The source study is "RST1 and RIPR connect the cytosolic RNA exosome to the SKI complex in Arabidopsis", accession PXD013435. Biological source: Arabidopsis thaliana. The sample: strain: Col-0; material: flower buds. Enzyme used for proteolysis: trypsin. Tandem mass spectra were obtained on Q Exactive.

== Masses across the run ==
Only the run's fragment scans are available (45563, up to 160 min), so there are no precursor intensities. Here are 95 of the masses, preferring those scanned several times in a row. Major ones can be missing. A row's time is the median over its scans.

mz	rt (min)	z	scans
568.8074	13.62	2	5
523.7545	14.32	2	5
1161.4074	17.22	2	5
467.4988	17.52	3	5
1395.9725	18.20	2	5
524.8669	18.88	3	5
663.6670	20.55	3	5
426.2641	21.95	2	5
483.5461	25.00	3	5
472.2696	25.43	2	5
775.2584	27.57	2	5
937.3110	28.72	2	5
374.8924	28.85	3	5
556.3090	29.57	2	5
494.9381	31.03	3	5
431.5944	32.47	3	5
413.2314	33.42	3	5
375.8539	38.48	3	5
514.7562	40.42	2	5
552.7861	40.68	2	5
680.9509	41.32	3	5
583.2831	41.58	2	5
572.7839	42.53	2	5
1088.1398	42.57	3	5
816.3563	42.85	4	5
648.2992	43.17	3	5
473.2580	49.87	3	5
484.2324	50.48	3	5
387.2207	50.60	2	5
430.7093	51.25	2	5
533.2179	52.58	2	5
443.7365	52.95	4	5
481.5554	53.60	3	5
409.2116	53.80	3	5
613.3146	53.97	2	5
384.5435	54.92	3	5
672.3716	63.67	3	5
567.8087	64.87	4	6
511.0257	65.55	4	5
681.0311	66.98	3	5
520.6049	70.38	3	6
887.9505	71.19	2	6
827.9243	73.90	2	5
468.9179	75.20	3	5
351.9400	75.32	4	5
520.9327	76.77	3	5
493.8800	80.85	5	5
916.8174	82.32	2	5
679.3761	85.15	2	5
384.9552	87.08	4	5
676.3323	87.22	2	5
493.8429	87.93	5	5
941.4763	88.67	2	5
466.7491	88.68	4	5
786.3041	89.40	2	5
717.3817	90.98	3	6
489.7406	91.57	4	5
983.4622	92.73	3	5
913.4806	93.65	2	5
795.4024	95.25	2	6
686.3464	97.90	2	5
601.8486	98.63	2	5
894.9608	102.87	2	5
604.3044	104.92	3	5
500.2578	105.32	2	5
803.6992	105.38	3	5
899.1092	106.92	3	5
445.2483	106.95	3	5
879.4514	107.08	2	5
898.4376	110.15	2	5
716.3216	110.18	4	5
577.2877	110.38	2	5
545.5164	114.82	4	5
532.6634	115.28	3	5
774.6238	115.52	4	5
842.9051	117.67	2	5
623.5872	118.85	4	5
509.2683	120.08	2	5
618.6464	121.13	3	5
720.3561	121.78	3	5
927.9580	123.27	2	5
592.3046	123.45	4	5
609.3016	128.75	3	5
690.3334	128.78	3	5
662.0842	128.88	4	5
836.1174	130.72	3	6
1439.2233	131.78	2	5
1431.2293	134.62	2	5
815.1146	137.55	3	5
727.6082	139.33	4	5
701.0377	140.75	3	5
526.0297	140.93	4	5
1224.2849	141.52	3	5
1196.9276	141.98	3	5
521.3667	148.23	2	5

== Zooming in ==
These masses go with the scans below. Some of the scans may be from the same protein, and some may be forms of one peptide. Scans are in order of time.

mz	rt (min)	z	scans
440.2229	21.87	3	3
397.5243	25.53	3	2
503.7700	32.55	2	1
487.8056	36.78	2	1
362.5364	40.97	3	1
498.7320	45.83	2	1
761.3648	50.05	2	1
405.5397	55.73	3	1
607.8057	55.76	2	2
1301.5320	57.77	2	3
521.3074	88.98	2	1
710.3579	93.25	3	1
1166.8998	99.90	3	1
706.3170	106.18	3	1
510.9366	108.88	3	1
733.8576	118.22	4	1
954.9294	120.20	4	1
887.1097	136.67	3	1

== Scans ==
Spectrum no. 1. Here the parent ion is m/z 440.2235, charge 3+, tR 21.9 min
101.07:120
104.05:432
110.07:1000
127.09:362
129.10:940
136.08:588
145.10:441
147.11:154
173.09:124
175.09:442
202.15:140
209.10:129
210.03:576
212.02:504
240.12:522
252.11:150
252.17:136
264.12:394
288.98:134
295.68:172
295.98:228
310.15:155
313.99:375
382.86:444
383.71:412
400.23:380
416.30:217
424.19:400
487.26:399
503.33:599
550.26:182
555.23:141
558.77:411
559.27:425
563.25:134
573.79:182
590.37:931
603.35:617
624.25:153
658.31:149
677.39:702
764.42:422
Interpreted peaks: y1 +K 147.11 | y3 +LR 416.30 | y4 +S 503.33 | y4(2+) 252.17 | y5 +S 590.37 | y5(2+) 295.68 | y6 +S 677.39 | y7 +S 764.42 | y10(2+) +HNM 573.79 | y10(3+) 382.86 | b2 +TA 173.09 | b3 +H 310.15 | b4 +N 424.19 | b5 +M 555.23 | y1-H2O 129.10 | b6-H2O 624.25 | a2 145.10 | int. AH 209.10 | int. HN 252.11 | immonium M 104.05 | immonium H 110.07
Candidates: {"TAHNMSSSSLRK": "99%"}

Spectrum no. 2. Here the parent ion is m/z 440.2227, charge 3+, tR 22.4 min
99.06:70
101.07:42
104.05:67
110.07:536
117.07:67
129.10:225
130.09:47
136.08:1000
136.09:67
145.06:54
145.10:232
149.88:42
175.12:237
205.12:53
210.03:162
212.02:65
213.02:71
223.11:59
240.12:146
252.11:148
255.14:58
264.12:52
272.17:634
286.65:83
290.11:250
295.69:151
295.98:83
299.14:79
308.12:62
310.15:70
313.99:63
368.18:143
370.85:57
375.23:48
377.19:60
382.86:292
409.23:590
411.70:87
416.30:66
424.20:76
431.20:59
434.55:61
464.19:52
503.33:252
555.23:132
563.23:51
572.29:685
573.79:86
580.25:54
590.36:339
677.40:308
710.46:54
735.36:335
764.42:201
Same precursor as scan 1. Recurring here: scan 1's y3, y4, y5, y5(2+), y6, y7, y10(2+) and y10(3+).
Interpreted peaks: y3 +LRK 416.30 | y4 +S 503.33 | y5 +S 590.36 | y5(2+) 295.69 | y6 +S 677.40 | y7 +S 764.42 | y10(2+) +HNM 573.79 | y10(3+) 382.86 | b3 +TAH 310.15 | b4 +N 424.20 | b5 +M 555.23 | y1-H2O 129.10 | y1-NH3 130.09 | a2 145.10 | precursor-NH3(3+) 434.55 | immonium M 104.05 | immonium H 110.07
Candidates: {"TAHNMSSSSLRK": "99%"}
Probable second peptide in the scan: GSYYHPR, charge 2, m/z 440.21; its peaks: b2 145.06 | y1 175.12 | y2 272.17 | b3 308.12 | y3 409.23 | y4 572.29 | y5 735.36

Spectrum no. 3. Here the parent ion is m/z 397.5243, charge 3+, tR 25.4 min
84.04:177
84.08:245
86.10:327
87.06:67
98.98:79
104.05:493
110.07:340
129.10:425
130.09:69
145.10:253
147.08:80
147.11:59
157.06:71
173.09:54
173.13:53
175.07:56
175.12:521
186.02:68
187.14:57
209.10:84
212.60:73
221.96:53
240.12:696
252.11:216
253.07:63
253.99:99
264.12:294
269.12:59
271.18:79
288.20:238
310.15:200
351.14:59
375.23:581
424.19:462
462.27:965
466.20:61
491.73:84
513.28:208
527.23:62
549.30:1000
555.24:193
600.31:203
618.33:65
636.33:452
Compared with scan 2, this peptide measures about 128.10 Da lighter. The peaks in common include that scan's b3, b4 and b5. Moved by the same mass: scan 2's y3 to 288.20 (y2 here), y4 to 375.23 (y3 here), y5 to 462.27 (y4 here), y6 to 549.30 (y5 here), y7 to 636.33 (y6 here).
Interpreted peaks: y1 +R 175.12 | y2 +L 288.20 | y3 +S 375.23 | y4 +S 462.27 | y5 +S 549.30 | y6 +S 636.33 | b2 +TA 173.09 | b3 +H 310.15 | b4 +N 424.19 | b4(2+) 212.60 | b5 +M 555.24 | y2-NH3 271.18 | y6-H2O 618.33 | b5-H2O(2+) 269.12 | a2 145.10 | int. SS-CO 147.08 | int. SS-H2O 157.06 | int. SS 175.07 | int. AH 209.10 | int. HN 252.11 | immonium L/I 86.10 | immonium N 87.06 | immonium M 104.05 | immonium H 110.07
Candidates: {"TAHNMSSSSLR": "99%"}

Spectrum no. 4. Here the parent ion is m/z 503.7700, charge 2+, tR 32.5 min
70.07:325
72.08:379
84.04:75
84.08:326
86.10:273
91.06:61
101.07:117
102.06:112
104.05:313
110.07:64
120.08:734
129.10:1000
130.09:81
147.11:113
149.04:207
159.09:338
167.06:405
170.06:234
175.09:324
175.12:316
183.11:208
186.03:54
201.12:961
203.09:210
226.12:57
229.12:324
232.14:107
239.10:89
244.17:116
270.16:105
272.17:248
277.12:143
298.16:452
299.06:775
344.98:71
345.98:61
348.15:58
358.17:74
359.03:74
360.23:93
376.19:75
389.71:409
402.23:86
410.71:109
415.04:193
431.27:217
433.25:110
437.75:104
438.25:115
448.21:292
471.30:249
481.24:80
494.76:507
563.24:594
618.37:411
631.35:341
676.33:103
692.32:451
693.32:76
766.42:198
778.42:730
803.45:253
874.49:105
Interpreted peaks: y1 +R 175.12 | y2 +G 232.14 | y3 +K 360.23 | y4 +A 431.27 | y6 +EA 631.35 | y7 +F 778.42 | y7(2+) 389.71 | b2 +EV 229.12 | b3 +F 376.19 | b3-H2O 358.17 | a1 102.06 | a2 201.12 | int. FEA 348.15 | immonium V 72.08 | immonium E-H2O 84.04 | immonium K-NH3 84.08 | immonium F 120.08
Candidates: {"EVFEAAKGR": "99%"}

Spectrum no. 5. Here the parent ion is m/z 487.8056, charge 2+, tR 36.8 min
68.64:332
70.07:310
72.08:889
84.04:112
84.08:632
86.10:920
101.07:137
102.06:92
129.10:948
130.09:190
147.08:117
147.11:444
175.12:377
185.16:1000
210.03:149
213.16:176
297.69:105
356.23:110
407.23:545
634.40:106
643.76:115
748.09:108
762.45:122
Interpreted peaks: y1 +K 147.11 | y3 +PY 407.23 | y5 +KV 634.40 | y6 +Q 762.45 | b2 +VI 213.16 | y1-H2O 129.10 | y1-NH3 130.09 | a2 185.16 | int. QKV 356.23 | immonium P 70.07 | immonium V 72.08 | immonium Q-NH3 84.04 | immonium K-NH3 84.08 | immonium L/I 86.10 | immonium Q 101.07
Candidates: {"VIQKVPYK": "75%"}

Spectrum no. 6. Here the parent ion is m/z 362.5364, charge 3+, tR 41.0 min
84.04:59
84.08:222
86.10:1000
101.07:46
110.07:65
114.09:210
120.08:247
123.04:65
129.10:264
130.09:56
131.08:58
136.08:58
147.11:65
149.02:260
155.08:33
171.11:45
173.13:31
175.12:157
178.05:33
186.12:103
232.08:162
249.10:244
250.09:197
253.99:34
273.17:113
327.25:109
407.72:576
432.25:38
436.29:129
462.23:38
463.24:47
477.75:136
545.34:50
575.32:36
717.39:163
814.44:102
Interpreted peaks: y1 +R 175.12 | y3 +KE 432.25 | y4 +I 545.34 | y4(2+) 273.17 | y6 +GD 717.39 | y7 +P 814.44 | y7(2+) 407.72 | b2 +IG 171.11 | y9-H2O(2+) 477.75 | int. PG 155.08 | immonium E-H2O 84.04 | immonium K-NH3 84.08 | immonium L/I 86.10
Candidates: {"IGTPGDIKER": "99%"}

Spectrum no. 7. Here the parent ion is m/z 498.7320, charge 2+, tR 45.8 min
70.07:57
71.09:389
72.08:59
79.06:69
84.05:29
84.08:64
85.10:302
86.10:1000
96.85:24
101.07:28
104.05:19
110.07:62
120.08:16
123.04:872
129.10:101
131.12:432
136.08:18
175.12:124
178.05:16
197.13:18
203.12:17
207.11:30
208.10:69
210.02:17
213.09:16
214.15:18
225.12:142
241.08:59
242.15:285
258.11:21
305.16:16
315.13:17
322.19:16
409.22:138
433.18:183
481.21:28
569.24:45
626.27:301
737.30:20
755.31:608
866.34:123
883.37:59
Interpreted peaks: y1 +R 175.12 | y2 +F 322.19 | y3 +S 409.22 | y4 +C[Carbamidomethyl] 569.24 | y5 +G 626.27 | y6 +E 755.31 | y7 +Q 883.37 | b2 +LQ 242.15 | y2-NH3 305.16 | y6-H2O 737.30 | y7-NH3 866.34 | y7-H2O(2+) 433.18 | b2-NH3 225.12 | a2 214.15 | int. QE 258.11 | int. QEG 315.13 | immonium E-H2O 84.05 | immonium L/I 86.10 | immonium Q 101.07 | immonium F 120.08
Candidates: {"LQEGC[Carbamidomethyl]SFR": "99%"}

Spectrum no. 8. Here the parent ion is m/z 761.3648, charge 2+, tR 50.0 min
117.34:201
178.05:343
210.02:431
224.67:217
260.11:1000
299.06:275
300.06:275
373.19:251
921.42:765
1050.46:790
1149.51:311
Interpreted peaks: y9 921.42 | y10 +E 1050.46 | b2 +VC[Carbamidomethyl] 260.11 | b3 +L 373.19
Candidates: {"VC[Carbamidomethyl]LVEGSSSQQEAK": "90%"}

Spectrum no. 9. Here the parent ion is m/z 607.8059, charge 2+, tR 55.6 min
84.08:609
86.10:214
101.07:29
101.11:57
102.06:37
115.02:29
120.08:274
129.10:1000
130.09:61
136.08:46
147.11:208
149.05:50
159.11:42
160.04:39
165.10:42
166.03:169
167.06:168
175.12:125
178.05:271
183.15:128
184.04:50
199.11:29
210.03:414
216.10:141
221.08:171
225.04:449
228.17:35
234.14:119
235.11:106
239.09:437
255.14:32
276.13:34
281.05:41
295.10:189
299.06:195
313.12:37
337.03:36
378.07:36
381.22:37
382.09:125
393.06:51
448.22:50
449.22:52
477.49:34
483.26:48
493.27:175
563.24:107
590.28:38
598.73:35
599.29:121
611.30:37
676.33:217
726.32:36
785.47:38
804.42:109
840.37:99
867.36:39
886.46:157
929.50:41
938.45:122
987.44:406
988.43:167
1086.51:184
Interpreted peaks: y1 +K 147.11 | y2 +S 234.14 | y3 +F 381.22 | y5 +ET 611.30 | y6 +D 726.32 | y7 +N 840.37 | y8 +F 987.44 | y9 +V 1086.51 | b2 +KV 228.17 | y1-H2O 129.10 | y1-NH3 130.09 | a1 101.11 | precursor-NH3(2+) 599.29 | immonium K-NH3 84.08 | immonium E 102.06 | immonium F 120.08
Candidates: {"KVFNDETFSK": "99%"}

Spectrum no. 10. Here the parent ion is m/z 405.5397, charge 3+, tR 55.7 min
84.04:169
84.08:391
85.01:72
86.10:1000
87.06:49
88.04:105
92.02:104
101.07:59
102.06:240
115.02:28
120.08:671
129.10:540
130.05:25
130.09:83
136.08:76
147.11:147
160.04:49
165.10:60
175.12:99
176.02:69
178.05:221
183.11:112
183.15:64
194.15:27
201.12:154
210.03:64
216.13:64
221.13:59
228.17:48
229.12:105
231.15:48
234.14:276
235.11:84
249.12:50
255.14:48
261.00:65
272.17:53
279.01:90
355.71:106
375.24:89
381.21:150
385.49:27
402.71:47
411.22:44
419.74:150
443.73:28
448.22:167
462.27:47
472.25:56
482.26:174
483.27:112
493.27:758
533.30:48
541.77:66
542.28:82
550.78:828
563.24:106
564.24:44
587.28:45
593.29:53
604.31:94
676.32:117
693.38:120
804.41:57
The same neutral mass as scan 9, at another charge and at about the same time. Recurring here: that scan's b2, y1, y2 and y3.
Interpreted peaks: y1 +K 147.11 | y2 +S 234.14 | y3 +F 381.21 | y4 +T 482.26 | b2 +KV 228.17 | b3 +F 375.24 | b5 +ND 604.31 | y1-H2O 129.10 | y1-NH3 130.09 | y2-H2O 216.13 | y5-H2O 593.29 | b4-NH3 472.25 | b5-NH3 587.28 | immonium E-H2O 84.04 | immonium K-NH3 84.08 | immonium N 87.06 | immonium D 88.04 | immonium E 102.06 | immonium F 120.08
Candidates: {"KVFNDETFSK": "99%"}

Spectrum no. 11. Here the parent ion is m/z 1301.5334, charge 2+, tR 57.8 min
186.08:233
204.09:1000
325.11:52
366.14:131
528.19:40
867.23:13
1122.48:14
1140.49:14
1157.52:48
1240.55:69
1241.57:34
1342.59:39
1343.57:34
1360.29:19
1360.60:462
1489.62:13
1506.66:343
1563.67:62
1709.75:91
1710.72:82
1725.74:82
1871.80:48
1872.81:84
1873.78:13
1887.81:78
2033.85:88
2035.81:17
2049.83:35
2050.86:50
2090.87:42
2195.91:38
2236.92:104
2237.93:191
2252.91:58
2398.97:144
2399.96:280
Interpreted peaks: nothing assigned
Candidates: unidentified

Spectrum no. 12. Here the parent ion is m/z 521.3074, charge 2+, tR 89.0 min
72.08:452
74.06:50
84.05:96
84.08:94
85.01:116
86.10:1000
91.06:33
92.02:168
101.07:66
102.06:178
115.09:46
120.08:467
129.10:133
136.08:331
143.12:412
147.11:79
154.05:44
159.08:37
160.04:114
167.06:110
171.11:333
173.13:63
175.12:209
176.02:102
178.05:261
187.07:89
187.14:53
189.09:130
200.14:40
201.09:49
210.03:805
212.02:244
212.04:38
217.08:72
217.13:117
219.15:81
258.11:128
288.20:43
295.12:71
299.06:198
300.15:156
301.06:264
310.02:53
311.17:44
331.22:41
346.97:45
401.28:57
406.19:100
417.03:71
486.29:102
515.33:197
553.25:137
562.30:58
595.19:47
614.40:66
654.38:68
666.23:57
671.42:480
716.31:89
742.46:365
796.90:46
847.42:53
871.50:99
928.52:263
Interpreted peaks: y1 +R 175.12 | y2 +L 288.20 | y3 +L 401.28 | y4 +N 515.33 | y5 +V 614.40 | y6 +G 671.42 | y7 +A 742.46 | y8 +E 871.50 | y9 +G 928.52 | b2 +LG 171.11 | b3 +E 300.15 | a2 143.12 | int. GE-CO 159.08 | int. GE 187.07 | int. EA 201.09 | int. GEA 258.11 | immonium V 72.08 | immonium E-H2O 84.05 | immonium L/I 86.10 | immonium E 102.06
Candidates: {"LGEAGVNLLR": "99%"}

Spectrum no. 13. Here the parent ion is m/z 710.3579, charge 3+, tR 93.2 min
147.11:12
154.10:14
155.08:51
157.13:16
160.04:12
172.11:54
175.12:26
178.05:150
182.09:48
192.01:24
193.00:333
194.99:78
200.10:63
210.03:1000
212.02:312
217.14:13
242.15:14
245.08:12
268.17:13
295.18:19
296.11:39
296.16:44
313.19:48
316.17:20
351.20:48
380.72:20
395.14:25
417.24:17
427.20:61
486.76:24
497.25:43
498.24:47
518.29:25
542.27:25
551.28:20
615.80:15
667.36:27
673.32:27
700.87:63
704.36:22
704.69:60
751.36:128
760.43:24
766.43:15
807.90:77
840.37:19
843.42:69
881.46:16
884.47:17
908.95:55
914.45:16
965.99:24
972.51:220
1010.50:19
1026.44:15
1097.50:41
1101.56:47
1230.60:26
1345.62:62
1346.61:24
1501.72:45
Interpreted peaks: y1 +R 175.12 | y3 +LE 417.24 | y4 +T 518.29 | y6 +NK 760.43 | y6(2+) 380.72 | y8 +PD 972.51 | y8(2+) 486.76 | y9 +E 1101.56 | y9(2+) 551.28 | y10 +E 1230.60 | y10(2+) 615.80 | y11 +D 1345.62 | y11(2+) 673.32 | y13 +GV 1501.72 | y13(2+) 751.36 | y14(2+) +I 807.90 | y15(2+) +A 843.42 | y16(2+) +M 908.95 | b2 +QA 200.10 | b3 +I 313.19 | y9-H2O(2+) 542.27 | b2-H2O 182.09 | b3-H2O 295.18 | b3-NH3 296.16 | b4-NH3 427.20 | b5-H2O 497.25 | b5-NH3 498.24 | b7-H2O 667.36 | b8-H2O 766.43 | b9-H2O 881.46 | b10-H2O 1010.50 | a2 172.11 | precursor-H2O(3+) 704.36 | int. AIG 242.15 | int. AIM 316.17
Candidates: {"QAIMAIGVDEEPDNKTLER": "99%"}

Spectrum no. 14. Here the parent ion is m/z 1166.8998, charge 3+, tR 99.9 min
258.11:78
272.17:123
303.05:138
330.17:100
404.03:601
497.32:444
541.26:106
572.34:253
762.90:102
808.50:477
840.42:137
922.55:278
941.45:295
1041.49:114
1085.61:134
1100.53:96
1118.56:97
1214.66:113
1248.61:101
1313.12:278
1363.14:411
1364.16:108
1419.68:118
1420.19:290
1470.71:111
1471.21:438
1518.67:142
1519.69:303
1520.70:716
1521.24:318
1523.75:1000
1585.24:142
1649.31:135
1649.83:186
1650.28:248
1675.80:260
Interpreted peaks: y2 +PR 272.17 | y4 +PK 497.32 | y7 +PTL 808.50 | y8 +N 922.55 | y9 +Y 1085.61 | y10 +E 1214.66 | y15 1675.80 | y24(2+) 1363.14 | y25(2+) +L 1419.68 | y27(2+) +TT 1520.70 | y29(2+) +EQ 1649.31 | b3 +TVE 330.17 | b19(2+) 1041.49 | b5-H2O 541.26 | b10-H2O 1100.53 | int. EQ 258.11
Candidates: {"TVEQTTLTEDNRFSTVGSDSDEYNPTLPKPR with an M+1 precursor": "85%"}

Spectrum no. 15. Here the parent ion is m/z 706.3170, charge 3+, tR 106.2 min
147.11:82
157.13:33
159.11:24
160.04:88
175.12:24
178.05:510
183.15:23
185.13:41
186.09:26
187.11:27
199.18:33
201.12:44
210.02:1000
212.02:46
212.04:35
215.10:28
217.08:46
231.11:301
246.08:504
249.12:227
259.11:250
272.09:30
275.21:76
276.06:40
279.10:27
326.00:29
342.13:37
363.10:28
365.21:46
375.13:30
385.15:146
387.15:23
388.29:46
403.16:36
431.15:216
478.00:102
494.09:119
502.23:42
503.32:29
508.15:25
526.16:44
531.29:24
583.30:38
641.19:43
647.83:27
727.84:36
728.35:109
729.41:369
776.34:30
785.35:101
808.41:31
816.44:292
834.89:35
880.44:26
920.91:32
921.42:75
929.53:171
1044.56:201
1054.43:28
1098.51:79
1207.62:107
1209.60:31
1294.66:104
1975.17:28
Interpreted peaks: y1 +K 147.11 | y2 +K 275.21 | y3 +L 388.29 | y4 +D 503.32 | y6 +PE 729.41 | y6(2+) 365.21 | y7 +S 816.44 | y8 +L 929.53 | y9 +D 1044.56 | y10 +Y 1207.62 | y11 +S 1294.66 | y11(2+) 647.83 | y12(2+) +C[Carbamidomethyl] 727.84 | y13(2+) +D 785.35 | y14(2+) +V 834.89 | y16(2+) +GD 920.91 | y13-H2O(2+) 776.34 | b2-H2O 259.11 | b4-H2O 431.15 | a2 249.12 | int. PED 342.13 | int. DC[Carbamidomethyl]S 363.10 | int. VDC[Carbamidomethyl] 375.13 | int. DC[Carbamidomethyl]SY 526.16 | int. PEDLK 583.30
Candidates: {"EFGDVDC[Carbamidomethyl]SYDLSPEDLKK": "99%"}

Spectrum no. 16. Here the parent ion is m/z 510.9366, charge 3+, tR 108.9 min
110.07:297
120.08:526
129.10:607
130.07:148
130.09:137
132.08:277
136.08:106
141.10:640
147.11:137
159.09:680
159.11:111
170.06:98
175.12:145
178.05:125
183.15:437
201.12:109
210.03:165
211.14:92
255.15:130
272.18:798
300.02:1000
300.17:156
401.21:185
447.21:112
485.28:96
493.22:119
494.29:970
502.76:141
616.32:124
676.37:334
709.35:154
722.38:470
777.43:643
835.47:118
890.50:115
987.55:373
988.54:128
Interpreted peaks: y1 +R 175.12 | y3 +PE 401.21 | y5 +FK 676.37 | y6 +T 777.43 | y7 +L 890.50 | y8 +P 987.55 | y8(2+) 494.29 | y10(2+) +ED 616.32 | y11(2+) +W 709.35 | b2 +IW 300.17 | y8-H2O(2+) 485.28 | a2 272.18 | int. PL-CO 183.15 | int. PL 211.14 | immonium F 120.08 | immonium W 159.09
Candidates: {"IWEDPLTFKPER": "99%"}

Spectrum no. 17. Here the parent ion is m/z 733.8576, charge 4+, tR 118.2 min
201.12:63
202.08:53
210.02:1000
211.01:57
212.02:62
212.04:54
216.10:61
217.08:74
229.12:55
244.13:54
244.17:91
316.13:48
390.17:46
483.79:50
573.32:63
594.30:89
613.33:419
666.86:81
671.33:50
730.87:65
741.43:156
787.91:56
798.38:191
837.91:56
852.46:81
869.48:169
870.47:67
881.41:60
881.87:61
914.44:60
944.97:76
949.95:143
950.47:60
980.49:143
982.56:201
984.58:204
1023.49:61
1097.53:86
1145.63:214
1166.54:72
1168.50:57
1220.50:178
Interpreted peaks: nothing assigned
Candidates: no confident match

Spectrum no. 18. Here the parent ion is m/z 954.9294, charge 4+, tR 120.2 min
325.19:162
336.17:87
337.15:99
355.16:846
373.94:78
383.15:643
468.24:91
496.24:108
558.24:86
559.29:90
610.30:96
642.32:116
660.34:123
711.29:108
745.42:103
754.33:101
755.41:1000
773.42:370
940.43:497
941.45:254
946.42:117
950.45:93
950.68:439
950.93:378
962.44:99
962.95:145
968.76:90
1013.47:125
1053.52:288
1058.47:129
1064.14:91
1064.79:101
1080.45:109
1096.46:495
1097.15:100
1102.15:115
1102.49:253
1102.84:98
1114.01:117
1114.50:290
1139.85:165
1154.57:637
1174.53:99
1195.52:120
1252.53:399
Interpreted peaks: nothing assigned
Candidates: no peptide assigned

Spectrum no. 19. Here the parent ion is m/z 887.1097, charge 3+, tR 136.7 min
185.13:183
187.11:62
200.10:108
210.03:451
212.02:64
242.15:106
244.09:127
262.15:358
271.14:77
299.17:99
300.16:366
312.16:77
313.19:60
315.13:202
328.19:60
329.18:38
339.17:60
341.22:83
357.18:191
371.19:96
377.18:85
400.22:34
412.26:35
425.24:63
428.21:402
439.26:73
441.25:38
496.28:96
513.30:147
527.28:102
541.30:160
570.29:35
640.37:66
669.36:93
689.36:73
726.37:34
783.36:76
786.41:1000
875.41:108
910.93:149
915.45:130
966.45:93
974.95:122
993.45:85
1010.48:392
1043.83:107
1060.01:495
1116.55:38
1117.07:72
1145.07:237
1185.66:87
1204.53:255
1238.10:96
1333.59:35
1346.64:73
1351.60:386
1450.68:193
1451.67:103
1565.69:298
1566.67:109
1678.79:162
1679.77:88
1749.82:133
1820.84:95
Interpreted peaks: y2 +SR 262.15 | y3 +D 377.18 | y6 +PSK 689.36 | y7 +P 786.41 | y8 +E 915.45 | y10 +C[Carbamidomethyl]E 1204.53 | y11 +F 1351.60 | y13 +DV 1565.69 | y14 +L 1678.79 | y15 +A 1749.82 | y15(2+) 875.41 | y16 +A 1820.84 | y16(2+) 910.93 | y17(2+) +Q 974.95 | y18(2+) +A 1010.48 | y19(2+) +V 1060.01 | y20(2+) +I 1116.55 | y21(2+) +G 1145.07 | y23(2+) +DA 1238.10 | b2 +AL 185.13 | b3 +D 300.16 | b4 +A 371.19 | b5 +G 428.21 | b6 +I 541.30 | b7 +V 640.37 | y11-H2O 1333.59 | y17-NH3(2+) 966.45 | a5 400.22 | a6 513.30 | int. AQ 200.10 | int. AGI 242.15 | int. DAG 244.09 | int. AQA 271.14 | int. VAQ 299.17 | int. PSK 313.19 | int. LDV 328.19 | int. AGIV 341.22 | int. LDAG 357.18 | int. IVAQ 412.26
Candidates: {"ALDAGIVAQAALDVFC[Carbamidomethyl]EEPPSKDSR": "99%"}

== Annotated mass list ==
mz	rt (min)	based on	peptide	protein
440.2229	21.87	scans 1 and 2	TAHNMSSSSLRK	CAX1 (or a close relative)
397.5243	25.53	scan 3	TAHNMSSSSLR	CAX1 (or a close relative)
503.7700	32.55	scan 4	EVFEAAKGR	PGDH2
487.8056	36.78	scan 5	VIQKVPYK (uncertain)	CAX1, if the peptide is right
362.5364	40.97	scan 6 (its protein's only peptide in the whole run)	IGTPGDIKER	JASSY (rests on one peptide)
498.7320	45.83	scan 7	LQEGC[Carbamidomethyl]SFR	RPS27D
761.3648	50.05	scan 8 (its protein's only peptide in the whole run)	VC[Carbamidomethyl]LVEGSSSQQEAK	MFC19.17 (rests on one peptide)
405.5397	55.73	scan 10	KVFNDETFSK	PGDH2
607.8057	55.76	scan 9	KVFNDETFSK	PGDH2
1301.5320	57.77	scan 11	unlabelled	-
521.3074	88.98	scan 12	LGEAGVNLLR	PGDH2
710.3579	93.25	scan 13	QAIMAIGVDEEPDNKTLER	PGDH2
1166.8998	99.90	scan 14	TVEQTTLTEDNRFSTVGSDSDEYNPTLPKPR with an M+1 precursor	PGDH2
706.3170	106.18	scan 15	EFGDVDC[Carbamidomethyl]SYDLSPEDLKK	PGDH2
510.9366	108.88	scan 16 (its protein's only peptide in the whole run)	IWEDPLTFKPER	CYP89A9 (rests on one peptide)
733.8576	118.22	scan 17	unlabelled	-
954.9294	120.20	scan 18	unlabelled	-
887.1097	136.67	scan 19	ALDAGIVAQAALDVFC[Carbamidomethyl]EEPPSKDSR	PGDH2

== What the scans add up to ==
- Scans 1, 2 and 3: 2 peptides of Vacuolar cation/proton exchanger 1 (CAX1, Q39253). These scans cover residues 33-44 of its 463 residues. Each could also come from a close relative. Scan 5 may belong here too.
- Scans 4, 9, 10, 12, 13, 14, 15 and 19: 7 peptides of D-3-phosphoglycerate dehydrogenase 2, chloroplastic (PGDH2, O04130). These scans cover residues 54-84, 91-118, 137-145, 291-300, 324-348 and 591-609 of its 624 residues.